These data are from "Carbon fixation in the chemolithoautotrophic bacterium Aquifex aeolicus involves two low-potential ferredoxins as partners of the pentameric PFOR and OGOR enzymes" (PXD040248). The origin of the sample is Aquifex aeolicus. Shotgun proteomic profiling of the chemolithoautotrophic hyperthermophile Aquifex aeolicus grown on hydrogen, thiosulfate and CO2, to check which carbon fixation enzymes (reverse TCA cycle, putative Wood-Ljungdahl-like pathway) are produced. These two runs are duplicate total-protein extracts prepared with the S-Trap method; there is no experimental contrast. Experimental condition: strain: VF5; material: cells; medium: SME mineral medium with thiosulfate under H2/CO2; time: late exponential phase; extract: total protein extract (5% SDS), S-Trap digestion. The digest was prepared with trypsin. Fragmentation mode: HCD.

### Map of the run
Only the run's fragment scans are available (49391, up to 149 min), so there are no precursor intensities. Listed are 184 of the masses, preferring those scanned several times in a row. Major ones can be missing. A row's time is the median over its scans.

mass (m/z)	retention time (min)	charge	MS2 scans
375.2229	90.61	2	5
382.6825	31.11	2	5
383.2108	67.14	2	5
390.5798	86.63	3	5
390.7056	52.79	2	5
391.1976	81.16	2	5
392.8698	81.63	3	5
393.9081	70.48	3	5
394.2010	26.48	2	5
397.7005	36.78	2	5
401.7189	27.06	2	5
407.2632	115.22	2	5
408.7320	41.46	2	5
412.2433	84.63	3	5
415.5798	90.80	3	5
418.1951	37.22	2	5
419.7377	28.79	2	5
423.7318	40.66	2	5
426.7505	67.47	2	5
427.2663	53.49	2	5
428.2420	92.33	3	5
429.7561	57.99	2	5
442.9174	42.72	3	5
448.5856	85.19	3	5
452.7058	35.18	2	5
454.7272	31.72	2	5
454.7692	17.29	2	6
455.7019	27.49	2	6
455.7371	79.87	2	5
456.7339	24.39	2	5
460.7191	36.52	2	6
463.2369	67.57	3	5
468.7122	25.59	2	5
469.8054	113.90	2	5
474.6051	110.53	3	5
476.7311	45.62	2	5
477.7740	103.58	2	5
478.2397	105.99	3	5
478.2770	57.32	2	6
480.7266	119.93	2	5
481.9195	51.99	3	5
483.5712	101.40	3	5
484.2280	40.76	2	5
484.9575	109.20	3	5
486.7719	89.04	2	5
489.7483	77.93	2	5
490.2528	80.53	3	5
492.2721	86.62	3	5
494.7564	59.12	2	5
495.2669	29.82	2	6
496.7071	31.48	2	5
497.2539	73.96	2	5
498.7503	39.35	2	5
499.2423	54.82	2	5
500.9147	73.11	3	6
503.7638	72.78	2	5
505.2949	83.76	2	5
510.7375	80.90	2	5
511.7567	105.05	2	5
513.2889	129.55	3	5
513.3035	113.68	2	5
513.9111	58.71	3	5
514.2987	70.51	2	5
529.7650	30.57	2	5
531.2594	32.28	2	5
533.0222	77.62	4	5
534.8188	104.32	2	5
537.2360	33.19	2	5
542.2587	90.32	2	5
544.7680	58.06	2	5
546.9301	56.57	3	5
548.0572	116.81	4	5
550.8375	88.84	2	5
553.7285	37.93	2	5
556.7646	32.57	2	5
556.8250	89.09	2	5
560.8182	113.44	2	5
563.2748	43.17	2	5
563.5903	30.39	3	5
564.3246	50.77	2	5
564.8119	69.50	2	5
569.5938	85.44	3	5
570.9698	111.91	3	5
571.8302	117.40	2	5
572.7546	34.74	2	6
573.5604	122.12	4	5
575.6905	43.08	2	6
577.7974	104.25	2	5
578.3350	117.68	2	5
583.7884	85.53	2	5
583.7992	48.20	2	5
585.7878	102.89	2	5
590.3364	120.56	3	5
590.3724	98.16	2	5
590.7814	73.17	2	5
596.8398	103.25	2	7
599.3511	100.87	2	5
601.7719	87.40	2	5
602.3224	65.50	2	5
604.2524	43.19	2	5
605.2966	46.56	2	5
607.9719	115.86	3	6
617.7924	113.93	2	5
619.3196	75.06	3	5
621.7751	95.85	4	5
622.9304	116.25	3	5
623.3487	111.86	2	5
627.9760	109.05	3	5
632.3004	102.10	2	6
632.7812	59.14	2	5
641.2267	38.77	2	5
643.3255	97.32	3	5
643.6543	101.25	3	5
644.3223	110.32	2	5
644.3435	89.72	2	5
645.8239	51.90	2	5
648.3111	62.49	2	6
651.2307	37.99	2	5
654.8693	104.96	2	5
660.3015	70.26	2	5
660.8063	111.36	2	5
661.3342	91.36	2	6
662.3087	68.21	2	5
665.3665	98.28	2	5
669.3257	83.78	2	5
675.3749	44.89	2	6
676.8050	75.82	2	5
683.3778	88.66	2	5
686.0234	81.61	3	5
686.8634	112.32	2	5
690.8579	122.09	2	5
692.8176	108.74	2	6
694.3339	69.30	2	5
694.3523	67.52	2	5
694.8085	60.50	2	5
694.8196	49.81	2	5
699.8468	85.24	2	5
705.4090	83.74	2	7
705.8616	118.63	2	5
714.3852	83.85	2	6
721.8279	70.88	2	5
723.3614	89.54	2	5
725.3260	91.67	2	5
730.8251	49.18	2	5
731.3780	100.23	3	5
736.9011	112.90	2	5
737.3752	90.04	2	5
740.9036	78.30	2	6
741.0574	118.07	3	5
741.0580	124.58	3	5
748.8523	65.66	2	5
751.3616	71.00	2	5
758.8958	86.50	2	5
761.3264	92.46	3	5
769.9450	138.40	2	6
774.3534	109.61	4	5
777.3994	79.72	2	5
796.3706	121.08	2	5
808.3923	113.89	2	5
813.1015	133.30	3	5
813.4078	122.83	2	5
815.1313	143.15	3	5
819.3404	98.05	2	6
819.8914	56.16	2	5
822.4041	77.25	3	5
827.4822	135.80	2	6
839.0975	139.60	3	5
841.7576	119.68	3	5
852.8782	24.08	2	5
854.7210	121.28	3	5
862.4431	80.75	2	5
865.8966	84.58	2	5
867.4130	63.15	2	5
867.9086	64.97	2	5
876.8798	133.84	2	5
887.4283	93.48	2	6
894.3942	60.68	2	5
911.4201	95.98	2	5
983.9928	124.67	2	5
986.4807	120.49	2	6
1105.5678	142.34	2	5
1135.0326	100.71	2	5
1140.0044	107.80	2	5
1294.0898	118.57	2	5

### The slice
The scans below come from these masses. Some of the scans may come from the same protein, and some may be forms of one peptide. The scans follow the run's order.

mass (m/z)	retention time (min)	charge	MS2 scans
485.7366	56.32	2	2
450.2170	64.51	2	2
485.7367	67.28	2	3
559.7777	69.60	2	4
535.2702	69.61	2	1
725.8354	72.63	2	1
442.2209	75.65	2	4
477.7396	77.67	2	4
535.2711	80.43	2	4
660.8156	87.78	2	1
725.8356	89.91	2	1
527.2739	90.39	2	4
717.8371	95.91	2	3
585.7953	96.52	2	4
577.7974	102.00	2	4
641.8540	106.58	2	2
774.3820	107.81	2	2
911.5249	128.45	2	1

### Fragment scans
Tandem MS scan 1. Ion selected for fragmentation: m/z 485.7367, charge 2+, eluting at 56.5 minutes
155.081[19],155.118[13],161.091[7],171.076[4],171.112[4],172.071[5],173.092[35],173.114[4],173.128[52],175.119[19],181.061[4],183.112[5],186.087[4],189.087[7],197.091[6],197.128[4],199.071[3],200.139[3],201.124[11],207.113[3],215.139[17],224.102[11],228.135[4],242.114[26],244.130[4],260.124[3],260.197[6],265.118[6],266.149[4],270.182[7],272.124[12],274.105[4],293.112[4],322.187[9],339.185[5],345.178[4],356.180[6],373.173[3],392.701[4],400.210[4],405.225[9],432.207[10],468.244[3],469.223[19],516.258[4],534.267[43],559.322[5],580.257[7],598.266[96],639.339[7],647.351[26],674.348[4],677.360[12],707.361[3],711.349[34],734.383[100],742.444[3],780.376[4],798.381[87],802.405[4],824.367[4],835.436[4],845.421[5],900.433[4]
First choice: ATSIEM[Oxidation]FR, probability 99%
Fragment assignments: y1 +R = 175.12, y2 +F = 322.19, y3 +M[Oxidation] = 469.22, y4 +E = 598.27, y5 +I = 711.35, y5^2 = 356.18, y6 +S = 798.38, b2 +AT = 173.09, b3 +S = 260.12, y3-64 = 405.23, y4-64 = 534.27, y4-18 = 580.26, y5-64 = 647.35, y6-64 = 734.38, y6-18 = 780.38, y7-64 = 835.44, b2-18 = 155.08, b3-18 = 242.11, int(TS-28) = 161.09, int(TS-18) = 171.08, int(SI-28) = 173.13, int(SI-18) = 183.11, int(TS) = 189.09, int(SI) = 201.12

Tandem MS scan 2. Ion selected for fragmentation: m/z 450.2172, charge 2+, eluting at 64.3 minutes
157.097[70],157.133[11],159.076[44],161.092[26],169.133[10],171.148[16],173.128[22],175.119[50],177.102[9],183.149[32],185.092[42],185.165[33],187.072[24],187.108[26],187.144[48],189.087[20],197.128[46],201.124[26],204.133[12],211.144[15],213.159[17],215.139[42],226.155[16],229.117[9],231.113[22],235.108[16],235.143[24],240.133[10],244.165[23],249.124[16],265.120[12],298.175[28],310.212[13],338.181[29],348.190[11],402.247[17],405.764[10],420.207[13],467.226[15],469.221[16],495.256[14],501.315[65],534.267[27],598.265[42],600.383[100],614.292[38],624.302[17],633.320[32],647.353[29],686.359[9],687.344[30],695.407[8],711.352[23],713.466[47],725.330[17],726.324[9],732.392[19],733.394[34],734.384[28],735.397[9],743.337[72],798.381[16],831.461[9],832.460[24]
Relative to scan 1, the neutral mass is about 71.04 Da lighter. The peaks in common include that scan's y1, y3, y4, y5 and y6. Shifted by that mass: scan 1's b3 to 189.09 (b2 here).
First choice: TSIEM[Oxidation]FR, probability 85%; or none of these, probability 15%
Fragment assignments: y1 +R = 175.12, y3 +M[Oxidation]F = 469.22, y4 +E = 598.27, y5 +I = 711.35, y6 +S = 798.38, b2 +TS = 189.09, y4-64 = 534.27, y5-64 = 647.35, y6-64 = 734.38, a2 = 161.09

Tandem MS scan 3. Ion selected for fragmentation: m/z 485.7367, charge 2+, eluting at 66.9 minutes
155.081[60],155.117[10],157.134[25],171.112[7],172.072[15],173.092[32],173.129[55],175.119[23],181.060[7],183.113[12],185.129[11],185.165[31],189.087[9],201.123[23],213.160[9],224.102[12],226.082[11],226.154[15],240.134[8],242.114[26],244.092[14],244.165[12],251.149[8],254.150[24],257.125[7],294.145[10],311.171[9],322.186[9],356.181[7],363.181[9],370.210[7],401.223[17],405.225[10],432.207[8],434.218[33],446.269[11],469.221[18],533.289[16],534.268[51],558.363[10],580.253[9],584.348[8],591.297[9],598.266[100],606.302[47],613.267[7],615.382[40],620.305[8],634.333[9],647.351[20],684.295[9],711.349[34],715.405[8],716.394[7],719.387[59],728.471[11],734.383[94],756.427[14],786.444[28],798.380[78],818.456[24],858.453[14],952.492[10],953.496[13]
Same precursor as scan 1, but 10 min later. The peaks in common include scan 1's b2, y1, y2, y3, y4, y5, y5^2 and y6.
First choice: ATSIEM[Oxidation]FR, probability 99%
Fragment assignments: y1 +R = 175.12, y2 +F = 322.19, y3 +M[Oxidation] = 469.22, y4 +E = 598.27, y5 +I = 711.35, y5^2 = 356.18, y6 +S = 798.38, b2 +AT = 173.09, y3-64 = 405.23, y4-64 = 534.27, y4-18 = 580.25, y5-64 = 647.35, y6-64 = 734.38, b2-18 = 155.08, b3-18 = 242.11

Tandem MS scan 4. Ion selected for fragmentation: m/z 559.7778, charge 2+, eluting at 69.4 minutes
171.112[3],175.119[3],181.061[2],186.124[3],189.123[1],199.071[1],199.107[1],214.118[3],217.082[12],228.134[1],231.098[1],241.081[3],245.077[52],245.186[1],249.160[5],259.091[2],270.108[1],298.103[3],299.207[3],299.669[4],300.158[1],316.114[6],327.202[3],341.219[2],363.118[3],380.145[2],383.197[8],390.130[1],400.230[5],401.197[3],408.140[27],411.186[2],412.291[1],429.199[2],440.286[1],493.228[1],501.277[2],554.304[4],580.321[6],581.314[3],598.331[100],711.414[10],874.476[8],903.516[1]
First choice: DEYIPTPQR, probability 99%
Fragment assignments: y1 +R = 175.12, y3 +PQ = 400.23, y4 +T = 501.28, y5 +P = 598.33, y5^2 = 299.67, y6 +I = 711.41, y7 +Y = 874.48, b2 +DE = 245.08, b3 +Y = 408.14, y5-18 = 580.32, b3-18 = 390.13, a2 = 217.08, a3 = 380.15, int(PT-28) = 171.11, int(PT) = 199.11

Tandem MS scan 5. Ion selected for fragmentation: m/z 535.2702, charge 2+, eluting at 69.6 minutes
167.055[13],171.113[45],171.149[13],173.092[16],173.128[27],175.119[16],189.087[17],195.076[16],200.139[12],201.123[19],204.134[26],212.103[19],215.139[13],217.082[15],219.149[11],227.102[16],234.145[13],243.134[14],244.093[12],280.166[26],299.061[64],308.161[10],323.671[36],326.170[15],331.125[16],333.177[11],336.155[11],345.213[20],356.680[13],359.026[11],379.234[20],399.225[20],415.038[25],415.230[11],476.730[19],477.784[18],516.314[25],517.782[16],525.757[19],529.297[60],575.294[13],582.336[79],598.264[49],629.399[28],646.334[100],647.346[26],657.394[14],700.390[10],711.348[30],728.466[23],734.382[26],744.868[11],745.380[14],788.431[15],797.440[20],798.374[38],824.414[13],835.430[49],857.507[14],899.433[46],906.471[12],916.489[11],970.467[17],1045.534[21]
Relative to scan 1, this peptide measures about 99.07 Da heavier. Shared peaks include that scan's y1, y4, y5 and y6.
First choice: VATSIEM[Oxidation]FR, probability 99%
Fragment assignments: y1 +R = 175.12, y4 +EM[Oxidation]F = 598.26, y5 +I = 711.35, y6 +S = 798.37, y7 +T = 899.43, y8 +A = 970.47, b2 +VA = 171.11, y6-64 = 734.38, y7-64 = 835.43, y8-64 = 906.47, y8-18^2 = 476.73

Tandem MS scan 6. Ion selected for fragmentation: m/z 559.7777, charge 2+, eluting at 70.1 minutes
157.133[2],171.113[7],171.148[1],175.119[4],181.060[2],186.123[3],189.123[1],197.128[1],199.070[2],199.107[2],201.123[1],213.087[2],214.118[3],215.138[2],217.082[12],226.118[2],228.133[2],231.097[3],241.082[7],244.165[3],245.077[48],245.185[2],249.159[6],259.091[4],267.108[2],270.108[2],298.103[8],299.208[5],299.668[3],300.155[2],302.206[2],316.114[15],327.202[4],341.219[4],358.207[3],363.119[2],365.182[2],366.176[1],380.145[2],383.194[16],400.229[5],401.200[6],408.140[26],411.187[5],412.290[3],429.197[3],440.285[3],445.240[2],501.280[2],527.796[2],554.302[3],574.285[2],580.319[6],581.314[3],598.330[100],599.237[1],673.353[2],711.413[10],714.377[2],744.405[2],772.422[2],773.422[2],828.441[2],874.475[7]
The same precursor as scan 4. Shared peaks include scan 4's b3, y1, y3, y4, y5, y5^2, y6 and y7.
First choice: DEYIPTPQR, probability 99%
Fragment assignments: y1 +R = 175.12, y3 +PQ = 400.23, y4 +T = 501.28, y5 +P = 598.33, y5^2 = 299.67, y6 +I = 711.41, y7 +Y = 874.48, b2 +DE = 245.08, b3 +Y = 408.14, y5-18 = 580.32, a2 = 217.08, a3 = 380.15, int(PT-28) = 171.11, int(PT) = 199.11, int(PQ) = 226.12

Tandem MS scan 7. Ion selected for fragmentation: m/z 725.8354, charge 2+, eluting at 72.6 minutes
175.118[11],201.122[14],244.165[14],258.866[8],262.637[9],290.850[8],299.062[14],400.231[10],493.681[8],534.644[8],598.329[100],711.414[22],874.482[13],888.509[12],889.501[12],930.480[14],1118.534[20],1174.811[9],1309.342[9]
Against scan 4, this peptide measures about 332.12 Da heavier. Recurring here: that scan's y1, y3, y5, y6 and y7.
First choice: NAM[Oxidation]DEYIPTPQR, probability 99%
Fragment assignments: y1 +R = 175.12, y3 +PQ = 400.23, y5 +PT = 598.33, y6 +I = 711.41, y7 +Y = 874.48, y9 +DE = 1118.53

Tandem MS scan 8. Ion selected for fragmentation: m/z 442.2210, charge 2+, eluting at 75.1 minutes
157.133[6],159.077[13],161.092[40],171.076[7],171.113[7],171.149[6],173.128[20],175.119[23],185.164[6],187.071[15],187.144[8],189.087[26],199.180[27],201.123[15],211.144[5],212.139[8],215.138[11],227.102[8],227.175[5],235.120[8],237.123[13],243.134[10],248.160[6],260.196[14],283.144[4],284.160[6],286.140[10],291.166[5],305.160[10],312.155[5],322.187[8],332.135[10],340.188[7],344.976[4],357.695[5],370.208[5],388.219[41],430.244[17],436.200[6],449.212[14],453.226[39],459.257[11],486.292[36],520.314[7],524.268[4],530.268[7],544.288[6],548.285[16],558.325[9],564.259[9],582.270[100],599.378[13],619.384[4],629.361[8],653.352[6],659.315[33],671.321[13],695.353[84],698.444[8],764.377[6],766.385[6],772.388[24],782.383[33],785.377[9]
Against scan 2, the neutral mass is about 15.99 Da lighter. Recurring here: scan 2's b2 and y1. Shifted by that mass: that scan's y3 to 453.23, y4 to 582.27, y5 to 695.35, y6 to 782.38.
First choice: TSIEMFR, probability 99%
Fragment assignments: y1 +R = 175.12, y2 +F = 322.19, y3 +M = 453.23, y4 +E = 582.27, y5 +I = 695.35, y6 +S = 782.38, b2 +TS = 189.09, y2-17 = 305.16, y3-17 = 436.20, y4-18 = 564.26, y6-18 = 764.38, b2-18 = 171.08, b3-18 = 284.16, a2 = 161.09, int(SI-28) = 173.13, int(SI) = 201.12, int(IE-28) = 215.14, int(IE) = 243.13

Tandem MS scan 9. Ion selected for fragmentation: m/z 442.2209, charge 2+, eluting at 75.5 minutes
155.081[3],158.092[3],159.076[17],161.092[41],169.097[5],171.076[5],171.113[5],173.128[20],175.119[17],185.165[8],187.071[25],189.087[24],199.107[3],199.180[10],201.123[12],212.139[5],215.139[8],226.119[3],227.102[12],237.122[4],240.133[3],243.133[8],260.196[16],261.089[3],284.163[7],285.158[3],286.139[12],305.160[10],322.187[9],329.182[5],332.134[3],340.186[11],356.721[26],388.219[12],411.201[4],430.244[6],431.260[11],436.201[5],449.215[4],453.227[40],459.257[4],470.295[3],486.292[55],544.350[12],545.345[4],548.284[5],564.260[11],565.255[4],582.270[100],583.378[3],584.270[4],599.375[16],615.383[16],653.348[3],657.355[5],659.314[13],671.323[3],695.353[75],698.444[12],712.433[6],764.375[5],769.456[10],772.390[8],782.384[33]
The same precursor as scan 8 and at about the same time. Shared peaks include that scan's b2, y1, y2, y3, y4, y5 and y6.
First choice: TSIEMFR, probability 99%
Fragment assignments: y1 +R = 175.12, y2 +F = 322.19, y3 +M = 453.23, y4 +E = 582.27, y5 +I = 695.35, y6 +S = 782.38, b2 +TS = 189.09, y1-17 = 158.09, y2-17 = 305.16, y3-17 = 436.20, y4-18 = 564.26, y6-18 = 764.38, b2-18 = 171.08, b3-18 = 284.16, a2 = 161.09, int(SI-28) = 173.13, int(SI) = 201.12, int(IE-28) = 215.14, int(IE) = 243.13, int(EM) = 261.09

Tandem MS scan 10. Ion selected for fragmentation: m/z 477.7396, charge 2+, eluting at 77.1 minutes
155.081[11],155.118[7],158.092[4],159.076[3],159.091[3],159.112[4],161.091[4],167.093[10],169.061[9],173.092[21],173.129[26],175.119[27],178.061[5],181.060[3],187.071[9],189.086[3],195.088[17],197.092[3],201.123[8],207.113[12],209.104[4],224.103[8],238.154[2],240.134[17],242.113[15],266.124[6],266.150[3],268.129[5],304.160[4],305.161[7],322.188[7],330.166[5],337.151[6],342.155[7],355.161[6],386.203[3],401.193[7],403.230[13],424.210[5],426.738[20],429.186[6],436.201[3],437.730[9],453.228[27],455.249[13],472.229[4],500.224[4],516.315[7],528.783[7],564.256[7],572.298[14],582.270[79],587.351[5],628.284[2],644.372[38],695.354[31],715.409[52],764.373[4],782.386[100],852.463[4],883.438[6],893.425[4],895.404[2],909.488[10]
Compared with scan 1, the neutral mass is about 15.99 Da lighter. The peaks in common include scan 1's b2, y1 and y2. Shifted by that mass: scan 1's y3 to 453.23, y4 to 582.27, y5 to 695.35, y6 to 782.39.
First choice: ATSIEMFR, probability 99%
Fragment assignments: y1 +R = 175.12, y2 +F = 322.19, y3 +M = 453.23, y4 +E = 582.27, y5 +I = 695.35, y6 +S = 782.39, y7 +T = 883.44, b2 +AT = 173.09, y1-17 = 158.09, y2-17 = 305.16, y3-17 = 436.20, y4-18 = 564.26, y6-18 = 764.37, b2-18 = 155.08, b3-18 = 242.11, int(TS-28) = 161.09, int(SI-28) = 173.13, int(TS) = 189.09, int(SI) = 201.12, int(SIE) = 330.17

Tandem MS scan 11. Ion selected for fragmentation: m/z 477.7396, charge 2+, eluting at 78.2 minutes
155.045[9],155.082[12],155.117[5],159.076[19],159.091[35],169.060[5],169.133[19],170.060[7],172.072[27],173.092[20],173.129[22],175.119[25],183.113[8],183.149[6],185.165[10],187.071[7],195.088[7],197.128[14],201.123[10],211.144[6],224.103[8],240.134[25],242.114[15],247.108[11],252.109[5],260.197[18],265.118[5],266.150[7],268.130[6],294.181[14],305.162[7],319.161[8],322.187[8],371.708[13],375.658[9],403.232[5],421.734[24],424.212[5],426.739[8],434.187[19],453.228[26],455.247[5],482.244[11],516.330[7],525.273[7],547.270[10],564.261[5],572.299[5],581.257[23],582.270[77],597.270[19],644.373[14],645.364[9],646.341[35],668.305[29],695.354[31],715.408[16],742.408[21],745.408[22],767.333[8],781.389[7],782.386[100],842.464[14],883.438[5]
Same precursor as scan 10. Shared peaks include that scan's b2, y1, y2, y3, y4, y5, y6 and y7.
First choice: ATSIEMFR, probability 99%
Fragment assignments: y1 +R = 175.12, y2 +F = 322.19, y3 +M = 453.23, y4 +E = 582.27, y5 +I = 695.35, y6 +S = 782.39, y7 +T = 883.44, b2 +AT = 173.09, y2-17 = 305.16, y4-18 = 564.26, b2-18 = 155.08, b3-18 = 242.11

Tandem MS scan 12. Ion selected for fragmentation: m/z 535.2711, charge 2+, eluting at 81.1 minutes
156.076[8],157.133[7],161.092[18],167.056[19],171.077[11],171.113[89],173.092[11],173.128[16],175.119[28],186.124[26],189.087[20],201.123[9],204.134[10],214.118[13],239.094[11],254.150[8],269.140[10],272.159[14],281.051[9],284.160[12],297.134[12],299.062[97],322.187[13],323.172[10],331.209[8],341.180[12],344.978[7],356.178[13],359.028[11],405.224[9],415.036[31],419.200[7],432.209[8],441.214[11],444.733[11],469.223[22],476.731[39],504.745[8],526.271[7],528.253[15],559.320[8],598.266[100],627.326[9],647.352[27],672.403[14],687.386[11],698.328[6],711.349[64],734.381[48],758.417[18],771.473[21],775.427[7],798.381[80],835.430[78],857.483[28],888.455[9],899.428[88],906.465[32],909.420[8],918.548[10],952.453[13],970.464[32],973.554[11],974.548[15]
Same precursor as scan 5, but 11 min later. Recurring here: scan 5's b2, y1, y4, y5, y6, y7 and y8.
First choice: VATSIEM[Oxidation]FR, probability 99%
Fragment assignments: y1 +R = 175.12, y2 +F = 322.19, y3 +M[Oxidation] = 469.22, y4 +E = 598.27, y5 +I = 711.35, y5^2 = 356.18, y6 +S = 798.38, y7 +T = 899.43, y8 +A = 970.46, b2 +VA = 171.11, b3 +T = 272.16, y3-64 = 405.22, y5-64 = 647.35, y6-64 = 734.38, y7-64 = 835.43, y7-18^2 = 441.21, y8-64 = 906.47, y8-18 = 952.45, y8-18^2 = 476.73, b3-18 = 254.15, b4-18 = 341.18, int(TS-28) = 161.09, int(TS-18) = 171.08, int(AT) = 173.09, int(SI-28) = 173.13, int(TS) = 189.09, int(SI) = 201.12

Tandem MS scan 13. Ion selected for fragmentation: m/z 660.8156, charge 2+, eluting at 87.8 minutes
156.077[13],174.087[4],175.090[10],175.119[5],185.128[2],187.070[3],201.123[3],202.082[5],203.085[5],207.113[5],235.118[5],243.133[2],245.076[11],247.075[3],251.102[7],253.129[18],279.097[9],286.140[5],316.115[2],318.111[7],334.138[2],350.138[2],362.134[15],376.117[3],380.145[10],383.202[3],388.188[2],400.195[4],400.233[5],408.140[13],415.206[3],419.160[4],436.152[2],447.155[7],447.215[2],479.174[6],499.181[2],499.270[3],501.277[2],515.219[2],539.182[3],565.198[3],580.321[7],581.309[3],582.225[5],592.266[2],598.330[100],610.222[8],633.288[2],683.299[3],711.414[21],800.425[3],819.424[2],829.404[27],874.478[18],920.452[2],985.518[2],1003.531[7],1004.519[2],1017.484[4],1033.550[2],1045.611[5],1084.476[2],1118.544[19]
Relative to scan 4, the neutral mass is about 202.08 Da heavier. Shared peaks include scan 4's y1, y3, y4, y5, y6 and y7. Moved by the same mass: that scan's b2 to 447.16 (b4 here), b3 to 610.22 (b5 here).
First choice: AMDEYIPTPQR, probability 99%
Fragment assignments: y1 +R = 175.12, y3 +PQ = 400.23, y4 +T = 501.28, y5 +P = 598.33, y6 +I = 711.41, y7 +Y = 874.48, y8 +E = 1003.53, y9 +D = 1118.54, b2 +AM = 203.09, b3 +D = 318.11, b4 +E = 447.16, b5 +Y = 610.22, y3-17 = 383.20, y5-18 = 580.32, y5-17 = 581.31, y8-18 = 985.52, a2 = 175.09, a4 = 419.16, a5 = 582.23, int(DE) = 245.08, int(MD) = 247.08, int(MDE) = 376.12, int(DEY) = 408.14, int(MDEY) = 539.18

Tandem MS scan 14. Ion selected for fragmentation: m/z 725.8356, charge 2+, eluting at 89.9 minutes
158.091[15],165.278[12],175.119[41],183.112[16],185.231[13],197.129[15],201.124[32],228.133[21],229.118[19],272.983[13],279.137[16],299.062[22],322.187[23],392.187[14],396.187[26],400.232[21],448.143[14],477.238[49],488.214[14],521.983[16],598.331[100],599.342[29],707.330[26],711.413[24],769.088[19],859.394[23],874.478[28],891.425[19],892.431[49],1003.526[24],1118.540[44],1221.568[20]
Same precursor as scan 7, but 17 min later. Shared peaks include scan 7's y1, y3, y5, y6, y7 and y9.
First choice: NAM[Oxidation]DEYIPTPQR, probability 99%
Fragment assignments: y1 +R = 175.12, y3 +PQ = 400.23, y5 +PT = 598.33, y6 +I = 711.41, y7 +Y = 874.48, y8 +E = 1003.53, y9 +D = 1118.54, b4 = 448.14, a2 = 158.09

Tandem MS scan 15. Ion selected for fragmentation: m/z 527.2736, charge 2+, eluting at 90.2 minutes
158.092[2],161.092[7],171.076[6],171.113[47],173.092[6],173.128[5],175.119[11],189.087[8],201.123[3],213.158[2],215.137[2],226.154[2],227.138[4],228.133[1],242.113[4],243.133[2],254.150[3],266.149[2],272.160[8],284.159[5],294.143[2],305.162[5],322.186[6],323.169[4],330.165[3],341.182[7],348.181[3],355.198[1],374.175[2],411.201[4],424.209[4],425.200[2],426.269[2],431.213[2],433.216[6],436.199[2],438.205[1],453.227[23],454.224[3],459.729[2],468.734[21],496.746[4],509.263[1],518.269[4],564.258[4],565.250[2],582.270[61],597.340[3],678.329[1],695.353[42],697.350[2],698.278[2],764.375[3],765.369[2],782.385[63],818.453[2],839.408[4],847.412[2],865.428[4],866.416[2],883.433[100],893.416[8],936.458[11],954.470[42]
Relative to scan 5, the neutral mass is about 15.99 Da lighter. Recurring here: scan 5's b2 and y1. Moved by the same mass: scan 5's y4 to 582.27, y5 to 695.35, y6 to 782.39, y7 to 883.43, y8 to 954.47.
First choice: VATSIEMFR, probability 99%
Fragment assignments: y1 +R = 175.12, y2 +F = 322.19, y3 +M = 453.23, y4 +E = 582.27, y5 +I = 695.35, y5^2 = 348.18, y6 +S = 782.39, y7 +T = 883.43, y8 +A = 954.47, b2 +VA = 171.11, b3 +T = 272.16, y1-17 = 158.09, y2-17 = 305.16, y3-17 = 436.20, y4-18 = 564.26, y5-17 = 678.33, y6-18 = 764.38, y7-18 = 865.43, y7-18^2 = 433.22, y8-18 = 936.46, y8-18^2 = 468.73, b3-18 = 254.15, b4-18 = 341.18, p-18^2 = 518.27, int(TS-28) = 161.09, int(TS-18) = 171.08, int(AT) = 173.09, int(SI-28) = 173.13, int(TS) = 189.09, int(SI) = 201.12, int(IE-28) = 215.14, int(IE) = 243.13, int(SIE) = 330.17, int(IEM) = 374.18, int(TSIE) = 431.21

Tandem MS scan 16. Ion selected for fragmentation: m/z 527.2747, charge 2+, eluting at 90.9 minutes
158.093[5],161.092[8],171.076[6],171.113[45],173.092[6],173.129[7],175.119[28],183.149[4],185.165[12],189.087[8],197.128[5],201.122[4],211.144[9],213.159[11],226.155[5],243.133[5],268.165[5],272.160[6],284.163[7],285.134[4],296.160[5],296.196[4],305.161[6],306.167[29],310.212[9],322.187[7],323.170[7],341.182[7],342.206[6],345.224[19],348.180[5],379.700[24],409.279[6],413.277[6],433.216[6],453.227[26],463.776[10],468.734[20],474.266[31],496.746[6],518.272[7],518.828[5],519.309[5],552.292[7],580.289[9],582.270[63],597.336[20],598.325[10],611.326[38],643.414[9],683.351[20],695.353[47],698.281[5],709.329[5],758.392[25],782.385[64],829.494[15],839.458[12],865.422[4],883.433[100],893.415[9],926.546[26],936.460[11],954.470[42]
The same precursor as scan 15. Shared peaks include that scan's y2, y3, y4, y5, y5^2, y6, y7 and y8.
First choice: VATSIEMFR, probability 99%
Fragment assignments: y1 +R = 175.12, y2 +F = 322.19, y3 +M = 453.23, y4 +E = 582.27, y5 +I = 695.35, y5^2 = 348.18, y6 +S = 782.39, y7 +T = 883.43, y8 +A = 954.47, b2 +VA = 171.11, b3 +T = 272.16, y1-17 = 158.09, y2-17 = 305.16, y7-18 = 865.42, y7-18^2 = 433.22, y8-18 = 936.46, y8-18^2 = 468.73, b4-18 = 341.18, p-18^2 = 518.27, int(TS-28) = 161.09, int(TS-18) = 171.08, int(AT) = 173.09, int(SI-28) = 173.13, int(TS) = 189.09, int(SI) = 201.12, int(IE) = 243.13

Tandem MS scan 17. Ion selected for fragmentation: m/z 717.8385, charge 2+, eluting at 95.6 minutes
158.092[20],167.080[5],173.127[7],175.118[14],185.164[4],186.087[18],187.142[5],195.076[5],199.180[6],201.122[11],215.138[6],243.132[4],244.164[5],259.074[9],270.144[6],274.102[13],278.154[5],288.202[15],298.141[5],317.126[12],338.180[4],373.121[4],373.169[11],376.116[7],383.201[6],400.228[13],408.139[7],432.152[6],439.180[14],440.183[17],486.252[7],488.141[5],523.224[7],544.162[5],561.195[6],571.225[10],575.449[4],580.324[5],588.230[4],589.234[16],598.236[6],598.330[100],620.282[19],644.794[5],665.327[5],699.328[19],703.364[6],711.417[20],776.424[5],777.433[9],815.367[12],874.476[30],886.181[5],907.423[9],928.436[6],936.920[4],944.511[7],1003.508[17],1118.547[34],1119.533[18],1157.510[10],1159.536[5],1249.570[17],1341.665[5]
Against scan 7, this peptide measures about 15.99 Da lighter. The peaks in common include that scan's y1, y3, y5, y6, y7 and y9.
First choice: NAMDEYIPTPQR, probability 99%
Fragment assignments: y1 +R = 175.12, y3 +PQ = 400.23, y5 +PT = 598.33, y6 +I = 711.42, y7 +Y = 874.48, y8 +E = 1003.51, y9 +D = 1118.55, y10 +M = 1249.57, b2 +NA = 186.09, b3 +M = 317.13, b4 +D = 432.15, b5 +E = 561.20, y3-17 = 383.20, y5-18 = 580.32, b5-17 = 544.16, a2 = 158.09, int(MDE) = 376.12, int(DEY) = 408.14

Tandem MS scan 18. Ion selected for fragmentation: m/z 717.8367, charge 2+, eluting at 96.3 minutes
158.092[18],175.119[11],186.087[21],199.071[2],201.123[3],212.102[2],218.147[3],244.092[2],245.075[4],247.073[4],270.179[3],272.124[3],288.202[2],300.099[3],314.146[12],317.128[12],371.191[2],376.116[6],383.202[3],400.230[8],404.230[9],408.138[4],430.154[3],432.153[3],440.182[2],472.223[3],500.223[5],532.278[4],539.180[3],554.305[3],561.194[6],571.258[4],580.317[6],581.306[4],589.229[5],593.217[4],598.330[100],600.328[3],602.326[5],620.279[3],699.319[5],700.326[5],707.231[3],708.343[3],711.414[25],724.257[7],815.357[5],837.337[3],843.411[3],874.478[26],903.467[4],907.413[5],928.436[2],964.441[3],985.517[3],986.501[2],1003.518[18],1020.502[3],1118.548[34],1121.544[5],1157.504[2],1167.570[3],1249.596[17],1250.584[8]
The same precursor as scan 17. Shared peaks include that scan's y1, y3, y5, y6, y7, y8, y9 and y10.
First choice: NAMDEYIPTPQR, probability 99%
Fragment assignments: y1 +R = 175.12, y3 +PQ = 400.23, y5 +PT = 598.33, y6 +I = 711.41, y7 +Y = 874.48, y8 +E = 1003.52, y9 +D = 1118.55, y10 +M = 1249.60, b2 +NA = 186.09, b3 +M = 317.13, b4 +D = 432.15, b5 +E = 561.19, b6 +Y = 724.26, b7 +I = 837.34, y3-17 = 383.20, y5-18 = 580.32, y5-17 = 581.31, y8-18 = 985.52, y8-17 = 986.50, b3-17 = 300.10, b6-17 = 707.23, a2 = 158.09, int(DE) = 245.08, int(MD) = 247.07, int(MDE) = 376.12, int(DEY) = 408.14, int(MDEY) = 539.18

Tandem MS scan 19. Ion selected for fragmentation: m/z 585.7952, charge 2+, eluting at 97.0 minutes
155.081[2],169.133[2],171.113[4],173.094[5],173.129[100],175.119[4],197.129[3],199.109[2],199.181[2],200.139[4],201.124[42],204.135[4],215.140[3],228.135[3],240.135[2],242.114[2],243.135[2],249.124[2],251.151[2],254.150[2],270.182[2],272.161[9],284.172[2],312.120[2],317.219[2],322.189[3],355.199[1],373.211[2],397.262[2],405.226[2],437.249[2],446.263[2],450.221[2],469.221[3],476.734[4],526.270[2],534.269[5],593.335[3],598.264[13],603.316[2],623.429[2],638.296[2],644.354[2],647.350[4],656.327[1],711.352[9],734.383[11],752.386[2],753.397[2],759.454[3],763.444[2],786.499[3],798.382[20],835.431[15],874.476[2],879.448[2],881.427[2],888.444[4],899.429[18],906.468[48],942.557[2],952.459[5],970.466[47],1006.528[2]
Against scan 12, the neutral mass is about 101.05 Da heavier. The peaks in common include that scan's y1, y2, y3, y4, y5, y6, y7 and y8. Shifted by that mass: that scan's b2 to 272.16 (b3 here), b3 to 373.21 (b4 here).
First choice: TVATSIEM[Oxidation]FR, probability 99%
Fragment assignments: y1 +R = 175.12, y2 +F = 322.19, y3 +M[Oxidation] = 469.22, y4 +E = 598.26, y5 +I = 711.35, y6 +S = 798.38, y7 +T = 899.43, y7^2 = 450.22, y8 +A = 970.47, b2 +TV = 201.12, b3 +A = 272.16, b4 +T = 373.21, y3-64 = 405.23, y4-64 = 534.27, y5-64 = 647.35, y6-64 = 734.38, y7-64 = 835.43, y7-18 = 881.43, y8-64 = 906.47, y8-18 = 952.46, y8-18^2 = 476.73, y9-18^2 = 526.27, b3-18 = 254.15, b4-18 = 355.20, a2 = 173.13, int(AT-18) = 155.08, int(VA) = 171.11, int(AT) = 173.09, int(IE-28) = 215.14, int(IE) = 243.14

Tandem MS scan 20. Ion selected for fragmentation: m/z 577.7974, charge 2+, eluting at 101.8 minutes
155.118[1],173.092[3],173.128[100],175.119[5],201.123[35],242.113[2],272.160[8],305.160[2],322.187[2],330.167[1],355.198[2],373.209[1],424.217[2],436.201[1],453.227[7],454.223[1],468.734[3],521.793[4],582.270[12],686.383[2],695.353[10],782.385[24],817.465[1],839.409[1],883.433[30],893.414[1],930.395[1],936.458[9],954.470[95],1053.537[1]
Against scan 19, the neutral mass is about 16.00 Da lighter. Recurring here: that scan's b2, b3, b4, y1 and y2. Shifted by that mass: that scan's y3 to 453.23, y4 to 582.27, y5 to 695.35, y6 to 782.39, y7 to 883.43.
First choice: TVATSIEMFR, probability 99%
Fragment assignments: y1 +R = 175.12, y2 +F = 322.19, y3 +M = 453.23, y4 +E = 582.27, y5 +I = 695.35, y6 +S = 782.39, y7 +T = 883.43, y8 +A = 954.47, y9 +V = 1053.54, b2 +TV = 201.12, b3 +A = 272.16, b4 +T = 373.21, y2-17 = 305.16, y3-17 = 436.20, y8-18 = 936.46, y8-18^2 = 468.73, b4-18 = 355.20, a2 = 173.13, int(AT) = 173.09, int(SIE) = 330.17

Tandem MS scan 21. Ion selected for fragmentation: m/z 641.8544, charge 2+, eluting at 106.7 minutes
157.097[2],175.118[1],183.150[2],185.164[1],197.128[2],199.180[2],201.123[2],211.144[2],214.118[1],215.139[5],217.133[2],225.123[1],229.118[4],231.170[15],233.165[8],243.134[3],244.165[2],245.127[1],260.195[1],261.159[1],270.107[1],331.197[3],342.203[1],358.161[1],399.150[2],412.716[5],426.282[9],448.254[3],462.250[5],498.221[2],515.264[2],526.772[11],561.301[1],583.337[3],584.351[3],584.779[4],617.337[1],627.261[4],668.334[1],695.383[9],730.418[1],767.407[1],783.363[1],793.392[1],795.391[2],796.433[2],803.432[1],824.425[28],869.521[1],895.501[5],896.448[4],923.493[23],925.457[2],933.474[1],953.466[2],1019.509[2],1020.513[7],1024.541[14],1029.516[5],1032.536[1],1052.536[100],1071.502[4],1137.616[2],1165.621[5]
First choice: GVLRPGDEVEIV, probability 99%
Fragment assignments: y2 +IV = 231.17, b2 +GV = 157.10, b4 +LR = 426.28, b7 +PGD = 695.38, b8 +E = 824.43, b8^2 = 412.72, b9 +V = 923.49, b9^2 = 462.25, b10 +E = 1052.54, b10^2 = 526.77, b11 +I = 1165.62, y3-18 = 342.20, a8 = 796.43, a9 = 895.50, a10 = 1024.54, int(EV-28) = 201.12, int(EI-28) = 215.14, int(EI-18) = 225.12, int(EV) = 229.12, int(EI) = 243.13, int(PGD) = 270.11, int(EVE) = 358.16, int(PGDE) = 399.15, int(PGDEV) = 498.22, int(PGDEVE) = 627.26

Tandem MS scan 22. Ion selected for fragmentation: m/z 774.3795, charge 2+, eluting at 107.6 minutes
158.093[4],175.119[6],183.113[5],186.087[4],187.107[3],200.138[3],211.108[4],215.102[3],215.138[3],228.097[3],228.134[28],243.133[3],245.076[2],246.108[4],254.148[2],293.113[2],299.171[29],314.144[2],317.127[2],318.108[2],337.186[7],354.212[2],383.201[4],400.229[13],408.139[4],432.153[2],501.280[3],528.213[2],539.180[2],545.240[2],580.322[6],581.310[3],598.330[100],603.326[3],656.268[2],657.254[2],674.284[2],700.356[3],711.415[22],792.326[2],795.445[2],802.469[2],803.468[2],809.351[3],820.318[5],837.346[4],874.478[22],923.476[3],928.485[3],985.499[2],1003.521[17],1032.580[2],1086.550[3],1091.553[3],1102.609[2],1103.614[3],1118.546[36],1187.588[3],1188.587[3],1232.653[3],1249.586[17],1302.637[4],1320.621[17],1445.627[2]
Relative to scan 17, the neutral mass is about 113.08 Da heavier. The peaks in common include that scan's y1, y3, y5, y6, y7, y8, y9 and y10. Shifted by that mass: scan 17's b2 to 299.17 (b3 here), b4 to 545.24 (b5 here), b5 to 674.28 (b6 here).
First choice: LNAMDEYIPTPQR, probability 99%
Fragment assignments: y1 +R = 175.12, y3 +PQ = 400.23, y4 +T = 501.28, y5 +P = 598.33, y6 +I = 711.42, y7 +Y = 874.48, y8 +E = 1003.52, y9 +D = 1118.55, y10 +M = 1249.59, y11 +A = 1320.62, b2 +LN = 228.13, b3 +A = 299.17, b5 +MD = 545.24, b6 +E = 674.28, b7 +Y = 837.35, y1-17 = 158.09, y3-17 = 383.20, y5-18 = 580.32, b2-17 = 211.11, b5-17 = 528.21, b6-18 = 656.27, b6-17 = 657.25, b7-17 = 820.32, a2 = 200.14, a7 = 809.35, int(NA) = 186.09, int(DE) = 245.08, int(EY) = 293.11, int(NAM) = 317.13, int(DEY) = 408.14, int(NAMD) = 432.15, int(MDEY) = 539.18

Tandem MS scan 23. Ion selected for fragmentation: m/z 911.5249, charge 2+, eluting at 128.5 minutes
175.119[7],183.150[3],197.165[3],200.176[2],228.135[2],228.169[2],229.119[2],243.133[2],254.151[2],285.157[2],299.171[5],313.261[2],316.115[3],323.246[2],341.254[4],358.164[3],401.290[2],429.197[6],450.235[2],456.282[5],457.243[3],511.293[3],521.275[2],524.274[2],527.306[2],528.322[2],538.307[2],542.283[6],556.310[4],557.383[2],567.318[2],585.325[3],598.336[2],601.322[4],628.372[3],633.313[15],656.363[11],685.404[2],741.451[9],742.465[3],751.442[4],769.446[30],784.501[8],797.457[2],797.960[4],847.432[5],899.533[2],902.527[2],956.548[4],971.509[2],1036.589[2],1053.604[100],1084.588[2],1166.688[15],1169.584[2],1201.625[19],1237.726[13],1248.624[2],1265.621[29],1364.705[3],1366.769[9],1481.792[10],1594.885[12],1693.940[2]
First choice: KVLDEALPGDNIGVLLR, probability 99%
Fragment assignments: y1 +R = 175.12, y3 +LL = 401.29, y5 +GV = 557.38, y7 +NI = 784.50, y8 +D = 899.53, y9 +G = 956.55, y10 +P = 1053.60, y10^2 = 527.31, y11 +L = 1166.69, y12 +A = 1237.73, y13 +E = 1366.77, y14 +D = 1481.79, y15 +L = 1594.89, y16 +V = 1693.94, b2 +KV = 228.17, b3 +L = 341.25, b4 +D = 456.28, b5 +E = 585.33, b6 +A = 656.36, b7 +L = 769.45, y10-17 = 1036.59, b3-18 = 323.25, b5-18 = 567.32, b7-18 = 751.44, a2 = 200.18, a3 = 313.26, a7 = 741.45, p-18^2 = 902.53, int(NI) = 228.14, int(LD) = 229.12, int(NIG) = 285.16, int(DEA) = 316.12, int(LDEA) = 429.20

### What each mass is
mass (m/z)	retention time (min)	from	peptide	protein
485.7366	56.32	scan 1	ATSIEM[Oxidation]FR	tufA
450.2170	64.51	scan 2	TSIEM[Oxidation]FR	tufA
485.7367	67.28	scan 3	ATSIEM[Oxidation]FR	tufA
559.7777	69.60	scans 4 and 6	DEYIPTPQR	tufA
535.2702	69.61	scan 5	VATSIEM[Oxidation]FR	tufA
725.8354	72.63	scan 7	NAM[Oxidation]DEYIPTPQR	tufA
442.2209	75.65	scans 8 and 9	TSIEMFR	tufA
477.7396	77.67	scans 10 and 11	ATSIEMFR	tufA
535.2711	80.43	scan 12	VATSIEM[Oxidation]FR	tufA
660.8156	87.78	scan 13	AMDEYIPTPQR	tufA
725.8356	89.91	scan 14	NAM[Oxidation]DEYIPTPQR	tufA
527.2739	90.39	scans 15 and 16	VATSIEMFR	tufA
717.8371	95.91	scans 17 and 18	NAMDEYIPTPQR	tufA
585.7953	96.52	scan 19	TVATSIEM[Oxidation]FR	tufA
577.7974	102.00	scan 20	TVATSIEMFR	tufA
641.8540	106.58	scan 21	GVLRPGDEVEIV	tufA
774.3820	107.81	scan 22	LNAMDEYIPTPQR	tufA
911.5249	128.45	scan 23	KVLDEALPGDNIGVLLR	tufA

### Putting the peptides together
- Scans 1, 2, 3, 4, 5, 6, 7, 8, 9, 10, 11, 12, 13, 14, 15, 16, 17, 18, 19, 20, 21, 22 and 23: 10 peptides of Elongation factor Tu (tufA, O66429). These scans cover residues 202-214, 244-255 and 264-290 of its 405 residues.